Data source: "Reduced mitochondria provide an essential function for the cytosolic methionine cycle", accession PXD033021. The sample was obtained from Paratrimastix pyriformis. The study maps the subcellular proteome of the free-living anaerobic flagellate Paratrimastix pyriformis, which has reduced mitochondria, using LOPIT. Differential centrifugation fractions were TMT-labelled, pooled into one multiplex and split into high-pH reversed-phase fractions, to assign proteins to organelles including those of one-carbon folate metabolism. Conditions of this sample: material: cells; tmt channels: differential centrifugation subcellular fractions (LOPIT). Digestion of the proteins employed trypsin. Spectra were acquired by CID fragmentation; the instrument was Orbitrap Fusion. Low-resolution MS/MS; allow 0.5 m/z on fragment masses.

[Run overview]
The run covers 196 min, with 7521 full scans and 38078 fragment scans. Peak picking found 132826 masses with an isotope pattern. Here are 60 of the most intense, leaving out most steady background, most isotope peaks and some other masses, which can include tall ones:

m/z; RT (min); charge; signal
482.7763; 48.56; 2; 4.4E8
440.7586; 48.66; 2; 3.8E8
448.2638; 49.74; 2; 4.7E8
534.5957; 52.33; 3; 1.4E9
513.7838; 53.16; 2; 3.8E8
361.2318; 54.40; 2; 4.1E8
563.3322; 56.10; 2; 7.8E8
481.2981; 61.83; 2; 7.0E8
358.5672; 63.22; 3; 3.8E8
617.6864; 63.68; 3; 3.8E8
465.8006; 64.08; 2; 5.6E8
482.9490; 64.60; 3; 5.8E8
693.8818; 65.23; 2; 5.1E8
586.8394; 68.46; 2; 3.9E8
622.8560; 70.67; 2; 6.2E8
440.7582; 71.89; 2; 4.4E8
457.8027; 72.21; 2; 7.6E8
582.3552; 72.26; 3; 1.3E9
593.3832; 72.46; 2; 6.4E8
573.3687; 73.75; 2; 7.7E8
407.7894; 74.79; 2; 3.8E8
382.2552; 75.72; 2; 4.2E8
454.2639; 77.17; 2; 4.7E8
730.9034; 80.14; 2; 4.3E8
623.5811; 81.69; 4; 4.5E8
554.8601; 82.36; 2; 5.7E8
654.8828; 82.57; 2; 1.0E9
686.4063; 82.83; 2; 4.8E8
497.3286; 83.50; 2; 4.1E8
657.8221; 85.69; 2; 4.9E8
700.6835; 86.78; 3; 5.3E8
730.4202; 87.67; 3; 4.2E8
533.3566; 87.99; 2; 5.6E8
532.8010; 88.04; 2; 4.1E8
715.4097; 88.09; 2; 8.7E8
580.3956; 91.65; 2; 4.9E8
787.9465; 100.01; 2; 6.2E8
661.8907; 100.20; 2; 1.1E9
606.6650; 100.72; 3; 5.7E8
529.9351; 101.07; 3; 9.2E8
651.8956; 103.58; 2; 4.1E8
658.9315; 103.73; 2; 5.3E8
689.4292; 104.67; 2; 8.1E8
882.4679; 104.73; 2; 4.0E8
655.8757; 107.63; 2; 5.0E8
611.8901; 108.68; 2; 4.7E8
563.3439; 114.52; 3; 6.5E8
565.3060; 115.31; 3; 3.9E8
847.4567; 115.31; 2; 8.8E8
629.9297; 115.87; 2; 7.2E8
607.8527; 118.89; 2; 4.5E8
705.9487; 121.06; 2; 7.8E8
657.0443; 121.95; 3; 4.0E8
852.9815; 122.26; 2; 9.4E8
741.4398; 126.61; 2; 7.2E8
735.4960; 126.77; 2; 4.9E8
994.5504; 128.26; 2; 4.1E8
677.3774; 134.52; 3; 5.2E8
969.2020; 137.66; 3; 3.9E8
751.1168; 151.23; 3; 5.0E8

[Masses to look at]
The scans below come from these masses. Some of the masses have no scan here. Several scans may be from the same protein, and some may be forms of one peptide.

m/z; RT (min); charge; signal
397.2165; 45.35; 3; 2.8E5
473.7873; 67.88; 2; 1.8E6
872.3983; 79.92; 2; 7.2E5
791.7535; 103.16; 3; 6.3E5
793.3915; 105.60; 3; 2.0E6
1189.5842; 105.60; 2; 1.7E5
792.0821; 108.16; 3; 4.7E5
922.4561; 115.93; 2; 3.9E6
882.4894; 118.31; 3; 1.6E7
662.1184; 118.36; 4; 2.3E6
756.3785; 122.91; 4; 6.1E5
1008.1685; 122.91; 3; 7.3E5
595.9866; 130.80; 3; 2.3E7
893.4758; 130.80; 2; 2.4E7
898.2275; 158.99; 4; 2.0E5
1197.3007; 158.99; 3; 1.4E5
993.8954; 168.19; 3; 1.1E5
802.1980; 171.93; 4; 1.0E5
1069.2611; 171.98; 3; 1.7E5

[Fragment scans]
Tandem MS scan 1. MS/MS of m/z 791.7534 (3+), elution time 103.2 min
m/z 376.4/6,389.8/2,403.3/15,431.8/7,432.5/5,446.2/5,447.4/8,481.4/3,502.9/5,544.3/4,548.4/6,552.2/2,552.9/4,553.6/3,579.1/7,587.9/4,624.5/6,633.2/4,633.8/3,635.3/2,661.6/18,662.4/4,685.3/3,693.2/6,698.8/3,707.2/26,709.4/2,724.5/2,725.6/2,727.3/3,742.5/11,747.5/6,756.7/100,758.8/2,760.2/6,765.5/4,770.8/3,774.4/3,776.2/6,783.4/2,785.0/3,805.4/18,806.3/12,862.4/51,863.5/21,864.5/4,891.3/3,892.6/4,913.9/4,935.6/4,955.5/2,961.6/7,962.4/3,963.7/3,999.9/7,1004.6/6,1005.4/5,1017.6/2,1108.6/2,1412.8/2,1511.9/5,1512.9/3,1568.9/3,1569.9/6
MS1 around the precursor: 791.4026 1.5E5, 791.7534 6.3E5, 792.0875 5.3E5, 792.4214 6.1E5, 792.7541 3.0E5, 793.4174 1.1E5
Peptide matches:
1. [TMT6plex]-HANPELLTC[Carbamidomethyl]FVGPC[Carbamidomethyl]TAK[TMT6plex], 99%
Protein: Fe-hydrogenase (PAPYR_6388, A0ABQ8UFD4)
Fragment ions: 376.4 is y1+ +K[TMT6plex], 447.4 is y2+ +A, 548.4 is y3+ +T, 805.4 is y5+ +PC[Carbamidomethyl], 403.3 is y5++, 862.4 is y6+ +G, 431.8 is y6++, 961.6 is y7+ +V, 481.4 is y7++, 1108.6 is y8+ +F, 685.3 is y10++ +TC[Carbamidomethyl], 389.8 is b5++, 502.9 is b7++ +LL, 1412.8 is b10+ +TC[Carbamidomethyl]F, 707.2 is b10++, 1511.9 is b11+ +V, 756.7 is b11++, 1568.9 is b12+ +G, 785.0 is b12++, 806.3 is y5+ M+1, 863.5 is y6+ M+1, 962.4 is y7+ M+1, 1512.9 is b11+ M+1

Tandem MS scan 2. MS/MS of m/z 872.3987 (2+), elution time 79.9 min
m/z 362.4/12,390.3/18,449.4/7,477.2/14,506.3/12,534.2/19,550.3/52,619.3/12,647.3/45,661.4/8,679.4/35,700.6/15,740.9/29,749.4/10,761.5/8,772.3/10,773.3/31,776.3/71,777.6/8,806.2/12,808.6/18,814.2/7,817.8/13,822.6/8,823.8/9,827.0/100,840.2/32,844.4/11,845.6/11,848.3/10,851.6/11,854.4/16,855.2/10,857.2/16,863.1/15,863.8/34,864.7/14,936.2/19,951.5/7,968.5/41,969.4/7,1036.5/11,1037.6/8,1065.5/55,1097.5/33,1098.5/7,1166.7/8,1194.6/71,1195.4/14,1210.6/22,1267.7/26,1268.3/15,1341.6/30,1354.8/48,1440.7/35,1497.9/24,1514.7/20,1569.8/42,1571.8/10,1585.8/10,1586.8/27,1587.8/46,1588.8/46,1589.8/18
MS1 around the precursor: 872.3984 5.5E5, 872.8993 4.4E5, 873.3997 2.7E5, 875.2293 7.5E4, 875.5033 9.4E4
Peptide matches:
1. [TMT6plex]-C[Carbamidomethyl]SGIEC[Carbamidomethyl]EEFVER, 99%
Protein: Fe-hydrogenase (PAPYR_6388, A0ABQ8UFD4)
Fragment ions: 550.3 is y4+, 679.4 is y5+ +E, 968.5 is y7+ +C[Carbamidomethyl]E, 1097.5 is y8+ +E, 1210.6 is y9+ +I, 1267.7 is y10+ +G, 1354.8 is y11+ +S, 390.3 is b1+ +[TMT6plex]-C[Carbamidomethyl], 477.2 is b2+ +S, 534.2 is b3+ +G, 647.3 is b4+ +I, 776.3 is b5+ +E, 1065.5 is b7+ +C[Carbamidomethyl]E, 1194.6 is b8+ +E, 1341.6 is b9+ +F, 1440.7 is b10+ +V, 1569.8 is b11+ +E, 661.4 is y5-H2O+, 951.5 is y7-NH3+, 362.4 is a1+, 449.4 is a2+, 506.3 is a3+, 863.8 is p-H2O++, 969.4 is y7+ M+1, 1098.5 is y8+ M+1, 1195.4 is b8+ M+1

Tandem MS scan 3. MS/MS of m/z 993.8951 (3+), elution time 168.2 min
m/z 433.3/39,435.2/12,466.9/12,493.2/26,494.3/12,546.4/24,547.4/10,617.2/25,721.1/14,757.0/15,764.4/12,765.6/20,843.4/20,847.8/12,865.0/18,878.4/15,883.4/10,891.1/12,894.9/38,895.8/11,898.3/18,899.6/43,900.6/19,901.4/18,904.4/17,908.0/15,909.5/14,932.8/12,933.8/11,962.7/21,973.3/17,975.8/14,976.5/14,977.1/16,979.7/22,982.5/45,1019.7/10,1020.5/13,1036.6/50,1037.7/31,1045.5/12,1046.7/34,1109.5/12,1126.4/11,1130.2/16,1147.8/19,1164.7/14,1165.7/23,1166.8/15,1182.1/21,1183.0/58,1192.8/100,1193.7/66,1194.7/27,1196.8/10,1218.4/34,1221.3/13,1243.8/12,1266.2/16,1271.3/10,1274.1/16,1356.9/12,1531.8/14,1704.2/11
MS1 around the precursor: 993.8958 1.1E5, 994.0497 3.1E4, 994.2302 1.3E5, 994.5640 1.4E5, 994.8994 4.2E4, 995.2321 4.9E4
Peptide matches:
1. [TMT6plex]-TAWTGSVLFPQIATLQGTNFALGK[TMT6plex], 99%
Protein: Fe-hydrogenase (PAPYR_6388, A0ABQ8UFD4)
Fragment ions: 433.3 is y2+ +GK[TMT6plex], 546.4 is y3+ +L, 764.4 is y5+ +FA, 878.4 is y6+ +N, 979.7 is y7+ +T, 1036.6 is y8+ +G, 1164.7 is y9+ +Q, 894.9 is y15++, 1196.8 is y21++, 1045.5 is b8+, 1192.8 is b9+ +F, 1182.1 is b20++, 757.0 is b12-H2O++, 899.6 is b15-H2O++, 547.4 is y3+ M+1, 1037.7 is y8+ M+1, 1193.7 is b9+ M+1

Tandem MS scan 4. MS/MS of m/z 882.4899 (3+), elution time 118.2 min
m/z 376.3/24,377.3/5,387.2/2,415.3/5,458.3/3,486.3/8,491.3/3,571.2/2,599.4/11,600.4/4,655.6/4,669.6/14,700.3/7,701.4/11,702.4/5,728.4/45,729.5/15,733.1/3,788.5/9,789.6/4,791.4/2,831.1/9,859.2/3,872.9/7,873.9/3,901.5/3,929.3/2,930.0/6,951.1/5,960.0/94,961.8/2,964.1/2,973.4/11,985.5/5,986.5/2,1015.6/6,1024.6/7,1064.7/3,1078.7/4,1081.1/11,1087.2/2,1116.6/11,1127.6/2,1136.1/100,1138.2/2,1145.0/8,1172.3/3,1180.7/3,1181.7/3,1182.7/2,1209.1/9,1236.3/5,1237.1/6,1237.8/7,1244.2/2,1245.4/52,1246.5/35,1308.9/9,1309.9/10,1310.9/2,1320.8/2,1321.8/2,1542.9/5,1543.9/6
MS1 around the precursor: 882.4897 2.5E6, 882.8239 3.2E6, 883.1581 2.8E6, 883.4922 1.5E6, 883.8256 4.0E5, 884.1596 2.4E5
Peptide matches:
1. [TMT6plex]-GQALEPC[Carbamidomethyl]PVRPFYISPLDK[TMT6plex], 99%
Protein: Fe-hydrogenase (PAPYR_6388, A0ABQ8UFD4)
Fragment ions: 376.3 is y1+ +K[TMT6plex], 491.3 is y2+ +D, 701.4 is y4+ +PL, 788.5 is y5+ +S, 1064.7 is y7+ +YI, 1308.9 is y9+ +PF, 733.1 is y10++ +R, 831.1 is y12++ +PV, 960.0 is y14++ +PC[Carbamidomethyl], 415.3 is b2+ +[TMT6plex]-GQ, 486.3 is b3+ +A, 599.4 is b4+ +L, 728.4 is b5+ +E, 985.5 is b7+ +PC[Carbamidomethyl], 669.6 is b10++ +PVR, 791.4 is b12++ +PF, 872.9 is b13++ +Y, 973.4 is b15++ +IS, 387.2 is a2+, 458.3 is a3+, 377.3 is y1+ M+1, 600.4 is b4+ M+1, 702.4 is y4+ M+1, 729.5 is b5+ M+1, 789.6 is y5+ M+1, 986.5 is b7+ M+1

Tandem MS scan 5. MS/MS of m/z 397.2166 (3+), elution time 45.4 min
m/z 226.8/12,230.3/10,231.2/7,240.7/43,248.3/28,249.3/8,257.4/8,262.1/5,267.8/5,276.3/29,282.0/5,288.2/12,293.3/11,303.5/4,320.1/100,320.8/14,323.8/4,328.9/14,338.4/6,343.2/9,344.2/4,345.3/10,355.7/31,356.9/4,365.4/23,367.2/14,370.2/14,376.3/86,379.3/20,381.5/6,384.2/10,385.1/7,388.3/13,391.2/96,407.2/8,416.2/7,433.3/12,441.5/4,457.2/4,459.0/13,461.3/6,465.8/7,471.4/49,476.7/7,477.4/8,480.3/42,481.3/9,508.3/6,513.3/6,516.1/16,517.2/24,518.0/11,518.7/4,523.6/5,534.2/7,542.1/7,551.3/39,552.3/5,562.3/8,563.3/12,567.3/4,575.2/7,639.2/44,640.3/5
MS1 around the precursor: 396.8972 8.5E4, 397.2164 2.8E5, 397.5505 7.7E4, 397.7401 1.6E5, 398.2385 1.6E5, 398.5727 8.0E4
Peptide matches:
1. [TMT6plex]-LHAPGM[Oxidation]YR, 95%
Protein: Fe-hydrogenase (PAPYR_6388, A0ABQ8UFD4)
Fragment ions: 542.1 is y4+, 639.2 is y5+ +P, 355.7 is y6++ +A, 343.2 is b1+ +[TMT6plex]-L, 480.3 is b2+ +H, 240.7 is b2++, 551.3 is b3+ +A, 276.3 is b3++, 320.1 is y5++ or y2-H2O+, 391.2 is p-H2O+++, 481.3 is b2+ M+1, 552.3 is b3+ M+1, 640.3 is y5+ M+1

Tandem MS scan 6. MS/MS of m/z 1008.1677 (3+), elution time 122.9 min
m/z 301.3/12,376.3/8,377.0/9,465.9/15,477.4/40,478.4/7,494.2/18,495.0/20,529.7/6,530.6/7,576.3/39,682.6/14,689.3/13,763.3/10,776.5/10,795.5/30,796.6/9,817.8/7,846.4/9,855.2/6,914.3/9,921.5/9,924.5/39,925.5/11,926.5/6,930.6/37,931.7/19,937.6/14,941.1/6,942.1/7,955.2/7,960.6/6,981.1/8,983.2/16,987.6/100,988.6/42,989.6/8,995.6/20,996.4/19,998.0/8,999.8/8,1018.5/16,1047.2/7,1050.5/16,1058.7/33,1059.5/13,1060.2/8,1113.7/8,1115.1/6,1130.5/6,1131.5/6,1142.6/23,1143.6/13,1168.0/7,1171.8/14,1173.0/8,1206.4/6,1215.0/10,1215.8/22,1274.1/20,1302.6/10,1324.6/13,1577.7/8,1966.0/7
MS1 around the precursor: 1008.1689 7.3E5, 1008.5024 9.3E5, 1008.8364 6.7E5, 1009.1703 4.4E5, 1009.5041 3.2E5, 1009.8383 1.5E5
Peptide matches:
1. [TMT6plex]-APGNLLEAM[Oxidation]C[Carbamidomethyl]C[Carbamidomethyl]DGGC[Carbamidomethyl]IAGPGSIVTK[TMT6plex], 99%
Protein: Fe-hydrogenase (PAPYR_6388, A0ABQ8UFD4)
Fragment ions: 376.3 is y1+ +K[TMT6plex], 477.4 is y2+ +T, 576.3 is y3+ +V, 776.5 is y5+ +SI, 930.6 is y7+ +PG, 465.9 is y7++, 987.6 is y8+ +G, 1058.7 is y9+ +A, 529.7 is y9++, 1171.8 is y10+ +I, 941.1 is y16++, 301.3 is b1+ +[TMT6plex]-A, 682.6 is b5+, 795.5 is b6+ +L, 924.5 is b7+ +E, 995.6 is b8+ +A, 1142.6 is b9+ +M[Oxidation], 1302.6 is b10+ +C[Carbamidomethyl], 1577.7 is b12+ +C[Carbamidomethyl]D, 817.8 is b13++ +G, 846.4 is b14++ +G, 983.2 is b16++ +C[Carbamidomethyl]I, 1018.5 is b17++ +A, 1047.2 is b18++ +G, 1274.1 is b23++, 1215.0 is b22-H2O++, 478.4 is y2+ M+1, 796.6 is b6+ M+1, 925.5 is b7+ M+1, 931.7 is y7+ M+1, 988.6 is y8+ M+1, 1059.5 is y9+ M+1, 1143.6 is b9+ M+1

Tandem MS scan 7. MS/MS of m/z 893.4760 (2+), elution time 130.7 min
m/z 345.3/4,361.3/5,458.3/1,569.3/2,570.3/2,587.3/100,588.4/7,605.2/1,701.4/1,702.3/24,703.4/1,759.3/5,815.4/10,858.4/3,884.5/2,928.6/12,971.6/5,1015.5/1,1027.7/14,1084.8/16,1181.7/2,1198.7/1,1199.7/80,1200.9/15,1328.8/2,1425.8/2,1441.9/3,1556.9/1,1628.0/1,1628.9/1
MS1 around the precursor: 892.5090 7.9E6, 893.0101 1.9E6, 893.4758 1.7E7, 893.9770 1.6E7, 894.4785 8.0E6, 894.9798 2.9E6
Peptide matches:
1. [TMT6plex]-DLEDILVGDPESVR, 99%
Protein: Fe-hydrogenase (PAPYR_6388, A0ABQ8UFD4)
Fragment ions: 361.3 is y3+ +SVR, 759.3 is y7+, 858.4 is y8+ +V, 971.6 is y9+ +L, 1199.7 is y11+ +DI, 1328.8 is y12+ +E, 1441.9 is y13+ +L, 345.3 is b1+ +[TMT6plex]-D, 458.3 is b2+ +L, 815.4 is b5+ +EDI, 928.6 is b6+ +L, 1027.7 is b7+ +V, 1425.8 is b11+, 587.3 is y5+ or b3+, 702.3 is y6+ or b4+, 1084.8 is b8+ or y10+, 884.5 is p-H2O++, 1200.9 is y11+ M+1

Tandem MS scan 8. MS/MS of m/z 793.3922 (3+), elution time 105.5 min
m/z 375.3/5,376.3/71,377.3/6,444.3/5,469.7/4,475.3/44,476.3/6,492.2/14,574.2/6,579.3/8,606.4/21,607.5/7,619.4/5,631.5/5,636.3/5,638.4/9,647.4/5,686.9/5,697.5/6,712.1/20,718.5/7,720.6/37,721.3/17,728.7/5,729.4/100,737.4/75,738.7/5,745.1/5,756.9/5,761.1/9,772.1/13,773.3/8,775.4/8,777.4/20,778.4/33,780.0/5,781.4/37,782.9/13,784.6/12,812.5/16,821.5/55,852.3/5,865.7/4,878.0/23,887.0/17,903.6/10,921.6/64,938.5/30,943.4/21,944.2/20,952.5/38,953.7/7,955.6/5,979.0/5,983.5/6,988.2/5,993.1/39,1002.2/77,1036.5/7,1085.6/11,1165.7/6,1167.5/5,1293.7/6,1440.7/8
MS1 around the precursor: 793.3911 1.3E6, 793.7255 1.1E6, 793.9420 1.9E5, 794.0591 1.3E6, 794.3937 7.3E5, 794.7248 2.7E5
Peptide matches:
1. [TMT6plex]-YVSGTPSPM[Oxidation]QFC[Carbamidomethyl]GDMVK[TMT6plex], 99%
Protein: Fe-hydrogenase (PAPYR_6388, A0ABQ8UFD4)
Fragment ions: 376.3 is y1+ +K[TMT6plex], 475.3 is y2+ +V, 606.4 is y3+ +M, 778.4 is y5+ +GD, 938.5 is y6+ +C[Carbamidomethyl], 469.7 is y6++, 1085.6 is y7+ +F, 729.4 is y10++ +PM[Oxidation]Q, 821.5 is y12++ +PS, 492.2 is b2+ +[TMT6plex]-YV, 579.3 is b3+ +S, 636.3 is b4+ +G, 737.4 is b5+ +T, 921.6 is b7+ +PS, 1165.7 is b9+ +PM[Oxidation], 1293.7 is b10+ +Q, 647.4 is b10++, 1440.7 is b11+ +F, 887.0 is b14++ +C[Carbamidomethyl]GD, 952.5 is b15++ +M, 1002.2 is b16++ +V, 812.5 is y12-H2O++, 903.6 is b7-H2O+, 638.4 is b10-H2O++, 712.1 is b11-H2O++, 878.0 is b14-H2O++, 720.6 is b11++ or y10-H2O++, 993.1 is b16-H2O++ or y16++, 377.3 is y1+ M+1, 476.3 is y2+ M+1

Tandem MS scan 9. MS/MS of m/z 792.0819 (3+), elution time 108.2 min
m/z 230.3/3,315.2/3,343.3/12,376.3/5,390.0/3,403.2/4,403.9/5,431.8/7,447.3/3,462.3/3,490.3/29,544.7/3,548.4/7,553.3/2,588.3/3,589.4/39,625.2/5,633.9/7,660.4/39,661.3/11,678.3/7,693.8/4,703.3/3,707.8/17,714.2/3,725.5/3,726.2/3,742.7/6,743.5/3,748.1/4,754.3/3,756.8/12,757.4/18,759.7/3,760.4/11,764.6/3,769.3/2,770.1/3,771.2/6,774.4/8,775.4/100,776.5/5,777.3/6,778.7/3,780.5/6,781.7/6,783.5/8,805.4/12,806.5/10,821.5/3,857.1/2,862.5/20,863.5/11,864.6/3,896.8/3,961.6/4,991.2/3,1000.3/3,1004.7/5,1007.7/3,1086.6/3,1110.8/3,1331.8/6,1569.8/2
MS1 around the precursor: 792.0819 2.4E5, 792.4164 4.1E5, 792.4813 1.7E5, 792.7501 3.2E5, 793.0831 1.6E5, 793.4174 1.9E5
Compared with scan 1, the neutral mass is about 0.99 Da heavier. The peaks in common include scan 1's y1+, y2+, y3+, y5+, y5++, y6+, y6++ and y7+.
Peptide matches:
1. [TMT6plex]-HAN[Deamidated]PELLTC[Carbamidomethyl]FVGPC[Carbamidomethyl]TAK[TMT6plex], 50%
Protein: Fe-hydrogenase (PAPYR_6388, A0ABQ8UFD4), if the peptide is right
Fragment ions: 376.3 is y1+ +K[TMT6plex], 447.3 is y2+ +A, 548.4 is y3+ +T, 805.4 is y5+ +PC[Carbamidomethyl], 403.2 is y5++, 862.5 is y6+ +G, 431.8 is y6++, 961.6 is y7+ +V, 1004.7 is y16++, 553.3 is b3+ +[TMT6plex]-HAN[Deamidated], 633.9 is b9++, 707.8 is b10++ +F, 756.8 is b11++ +V, 1569.8 is b12+ +G, 1000.3 is b16++, 863.5 is y6+ M+1

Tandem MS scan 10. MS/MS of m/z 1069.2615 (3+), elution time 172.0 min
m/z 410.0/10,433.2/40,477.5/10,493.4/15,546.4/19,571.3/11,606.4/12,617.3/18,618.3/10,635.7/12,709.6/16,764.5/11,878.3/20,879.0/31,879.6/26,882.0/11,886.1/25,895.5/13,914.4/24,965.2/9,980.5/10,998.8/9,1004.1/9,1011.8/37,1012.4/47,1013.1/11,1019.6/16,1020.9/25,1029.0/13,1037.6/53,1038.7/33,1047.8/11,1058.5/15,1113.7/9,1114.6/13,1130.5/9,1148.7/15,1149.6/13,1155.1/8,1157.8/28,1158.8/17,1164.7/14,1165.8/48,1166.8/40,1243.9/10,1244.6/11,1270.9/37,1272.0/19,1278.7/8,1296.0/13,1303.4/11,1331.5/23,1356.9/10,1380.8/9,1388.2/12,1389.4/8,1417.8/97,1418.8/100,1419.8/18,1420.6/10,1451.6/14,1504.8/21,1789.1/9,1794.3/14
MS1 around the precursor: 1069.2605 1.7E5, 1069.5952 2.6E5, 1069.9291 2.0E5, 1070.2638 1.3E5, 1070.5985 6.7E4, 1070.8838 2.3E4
Compared with scan 3, this peptide measures about 226.10 Da heavier. The peaks in common include scan 3's y2+, y3+ and y5+.
Peptide matches:
1. [TMT6plex]-QPTAWTGSVLFPQIATLQGTN[Deamidated]FALGK[TMT6plex], 98%
Protein: Fe-hydrogenase (PAPYR_6388, A0ABQ8UFD4)
Fragment ions: 433.2 is y2+ +GK[TMT6plex], 546.4 is y3+ +L, 617.3 is y4+ +A, 764.5 is y5+ +F, 879.6 is y6+ +N[Deamidated], 980.5 is y7+ +T, 1037.6 is y8+ +G, 1165.8 is y9+ +Q, 1278.7 is y10+ +L, 1789.1 is y15+, 895.5 is y15++, 1058.5 is b8+, 1157.8 is b9+ +V, 1270.9 is b10+ +L, 1417.8 is b11+ +F, 879.0 is b14++ +PQI, 1113.7 is b19++, 1019.6 is y8-H2O+, 1148.7 is y9-NH3+, 886.1 is y15-H2O++, 1012.4 is b17-H2O++, 914.4 is b6+ or b15++, 1038.7 is y8+ M+1, 1149.6 is y9-NH3+ M+1, 1158.8 is b9+ M+1, 1166.8 is y9+ M+1, 1272.0 is b10+ M+1, 1418.8 is b11+ M+1

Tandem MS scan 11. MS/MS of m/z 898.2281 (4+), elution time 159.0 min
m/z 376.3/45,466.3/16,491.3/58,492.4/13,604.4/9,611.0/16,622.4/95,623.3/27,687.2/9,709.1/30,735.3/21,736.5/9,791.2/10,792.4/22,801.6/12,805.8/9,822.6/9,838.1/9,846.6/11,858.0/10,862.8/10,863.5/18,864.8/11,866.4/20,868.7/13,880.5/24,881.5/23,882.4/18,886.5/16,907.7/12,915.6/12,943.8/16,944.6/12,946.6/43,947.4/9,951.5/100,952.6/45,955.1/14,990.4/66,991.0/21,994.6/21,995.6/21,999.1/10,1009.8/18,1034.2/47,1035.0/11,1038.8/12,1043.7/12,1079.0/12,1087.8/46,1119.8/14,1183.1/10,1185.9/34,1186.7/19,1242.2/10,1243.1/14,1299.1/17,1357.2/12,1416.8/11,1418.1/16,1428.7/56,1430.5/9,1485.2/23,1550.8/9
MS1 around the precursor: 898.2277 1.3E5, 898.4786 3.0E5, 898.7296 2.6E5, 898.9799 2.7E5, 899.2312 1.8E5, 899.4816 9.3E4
Peptide matches:
1. FHEVPEVIPATPVPAQTPVTQMLIDSGLMDK[TMT6plex], 99%
Protein: Fe-hydrogenase (PAPYR_6388, A0ABQ8UFD4)
Fragment ions: 376.3 is y1+ +K[TMT6plex], 491.3 is y2+ +D, 622.4 is y3+ +M, 735.3 is y4+ +L, 792.4 is y5+ +G, 791.2 is y12++, 1087.8 is y18++, 951.5 is b8+, 1416.8 is b13+, 709.1 is b13++, 907.7 is b17++, 1242.2 is b23++, 1428.7 is b27++, 611.0 is b11++ or y9++, 994.6 is y7+ or y16-H2O++, 1185.9 is y20++ or b22++, 492.4 is y2+ M+1, 623.3 is y3+ M+1, 952.6 is b8+ M+1

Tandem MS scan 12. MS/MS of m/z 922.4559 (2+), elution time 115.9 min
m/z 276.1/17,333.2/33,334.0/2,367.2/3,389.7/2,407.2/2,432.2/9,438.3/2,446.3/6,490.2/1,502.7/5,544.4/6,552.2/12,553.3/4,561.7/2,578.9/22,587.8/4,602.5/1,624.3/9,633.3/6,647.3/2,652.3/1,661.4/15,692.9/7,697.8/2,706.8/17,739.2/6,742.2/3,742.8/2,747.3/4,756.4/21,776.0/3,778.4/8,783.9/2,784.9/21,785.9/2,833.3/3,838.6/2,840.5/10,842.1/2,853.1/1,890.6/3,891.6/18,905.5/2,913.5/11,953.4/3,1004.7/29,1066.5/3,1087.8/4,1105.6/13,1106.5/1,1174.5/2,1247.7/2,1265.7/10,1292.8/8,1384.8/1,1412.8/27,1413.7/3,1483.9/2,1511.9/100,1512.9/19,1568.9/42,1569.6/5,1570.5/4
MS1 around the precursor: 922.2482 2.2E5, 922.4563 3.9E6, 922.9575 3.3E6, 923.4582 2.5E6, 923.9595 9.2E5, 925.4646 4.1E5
Compared with scan 1, the neutral mass is about 529.34 Da lighter. The peaks in common include scan 1's b10+, b11+, b11++, b12+ and b12++. Shifted by that mass: scan 1's y5+ to 276.1 (y2+ here), y6+ to 333.2 (y3+ here), y7+ to 432.2 (y4+ here).
Peptide matches:
1. [TMT6plex]-HANPELLTC[Carbamidomethyl]FVGPC[Carbamidomethyl], 99%
Protein: Fe-hydrogenase (PAPYR_6388, A0ABQ8UFD4)
Fragment ions: 276.1 is y2+ +PC[Carbamidomethyl], 333.2 is y3+ +G, 432.2 is y4+ +V, 739.2 is y6+ +C[Carbamidomethyl]F, 840.5 is y7+ +T, 953.4 is y8+ +L, 1066.5 is y9+ +L, 1292.8 is y11+ +PE, 367.2 is b1+ +[TMT6plex]-H, 438.3 is b2+ +A, 552.2 is b3+ +N, 778.4 is b5+ +PE, 891.6 is b6+ +L, 1004.7 is b7+ +L, 1105.6 is b8+ +T, 1265.7 is b9+ +C[Carbamidomethyl], 1412.8 is b10+ +F, 1511.9 is b11+ +V, 756.4 is b11++, 1568.9 is b12+ +G, 784.9 is b12++, 1087.8 is b8-H2O+, 1247.7 is b9-H2O+, 913.5 is p-H2O++, 553.3 is b3+ M+1, 1106.5 is b8+ M+1, 1413.7 is b10+ M+1, 1512.9 is b11+ M+1

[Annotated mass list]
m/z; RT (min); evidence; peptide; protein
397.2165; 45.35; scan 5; [TMT6plex]-LHAPGM[Oxidation]YR; Fe-hydrogenase (A0ABQ8UFD4)
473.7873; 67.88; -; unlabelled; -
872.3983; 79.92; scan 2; [TMT6plex]-C[Carbamidomethyl]SGIEC[Carbamidomethyl]EEFVER; Fe-hydrogenase (A0ABQ8UFD4)
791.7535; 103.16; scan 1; [TMT6plex]-HANPELLTC[Carbamidomethyl]FVGPC[Carbamidomethyl]TAK[TMT6plex]; Fe-hydrogenase (A0ABQ8UFD4)
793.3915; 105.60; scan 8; [TMT6plex]-YVSGTPSPM[Oxidation]QFC[Carbamidomethyl]GDMVK[TMT6plex]; Fe-hydrogenase (A0ABQ8UFD4)
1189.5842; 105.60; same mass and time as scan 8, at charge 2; [TMT6plex]-YVSGTPSPM[Oxidation]QFC[Carbamidomethyl]GDMVK[TMT6plex]; Fe-hydrogenase (A0ABQ8UFD4)
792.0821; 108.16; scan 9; [TMT6plex]-HAN[Deamidated]PELLTC[Carbamidomethyl]FVGPC[Carbamidomethyl]TAK[TMT6plex] (uncertain); Fe-hydrogenase (A0ABQ8UFD4), if the peptide is right
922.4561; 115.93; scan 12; [TMT6plex]-HANPELLTC[Carbamidomethyl]FVGPC[Carbamidomethyl]; Fe-hydrogenase (A0ABQ8UFD4)
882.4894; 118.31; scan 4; [TMT6plex]-GQALEPC[Carbamidomethyl]PVRPFYISPLDK[TMT6plex]; Fe-hydrogenase (A0ABQ8UFD4)
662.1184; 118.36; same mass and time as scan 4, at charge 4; [TMT6plex]-GQALEPC[Carbamidomethyl]PVRPFYISPLDK[TMT6plex]; Fe-hydrogenase (A0ABQ8UFD4)
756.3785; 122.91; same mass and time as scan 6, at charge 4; [TMT6plex]-APGNLLEAM[Oxidation]C[Carbamidomethyl]C[Carbamidomethyl]DGGC[Carbamidomethyl]IAGPGSIVTK[TMT6plex]; Fe-hydrogenase (A0ABQ8UFD4)
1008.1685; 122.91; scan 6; [TMT6plex]-APGNLLEAM[Oxidation]C[Carbamidomethyl]C[Carbamidomethyl]DGGC[Carbamidomethyl]IAGPGSIVTK[TMT6plex]; Fe-hydrogenase (A0ABQ8UFD4)
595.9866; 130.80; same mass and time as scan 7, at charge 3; [TMT6plex]-DLEDILVGDPESVR; Fe-hydrogenase (A0ABQ8UFD4)
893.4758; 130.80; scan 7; [TMT6plex]-DLEDILVGDPESVR; Fe-hydrogenase (A0ABQ8UFD4)
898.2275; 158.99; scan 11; FHEVPEVIPATPVPAQTPVTQMLIDSGLMDK[TMT6plex]; Fe-hydrogenase (A0ABQ8UFD4)
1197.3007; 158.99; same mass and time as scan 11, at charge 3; FHEVPEVIPATPVPAQTPVTQMLIDSGLMDK[TMT6plex]; Fe-hydrogenase (A0ABQ8UFD4)
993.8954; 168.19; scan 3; [TMT6plex]-TAWTGSVLFPQIATLQGTNFALGK[TMT6plex]; Fe-hydrogenase (A0ABQ8UFD4)
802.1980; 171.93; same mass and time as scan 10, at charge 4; [TMT6plex]-QPTAWTGSVLFPQIATLQGTN[Deamidated]FALGK[TMT6plex]; Fe-hydrogenase (A0ABQ8UFD4)
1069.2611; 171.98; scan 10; [TMT6plex]-QPTAWTGSVLFPQIATLQGTN[Deamidated]FALGK[TMT6plex]; Fe-hydrogenase (A0ABQ8UFD4)

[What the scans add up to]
- Scans 1, 2, 3, 4, 5, 6, 7, 8, 10, 11 and 12: 11 peptides of Fe-hydrogenase (PAPYR_6388, A0ABQ8UFD4). These scans cover residues 293-304, 327-368, 402-427, 491-509, 525-549, 570-583 and 590-620 of its 626 residues. Scan 9 may belong here too.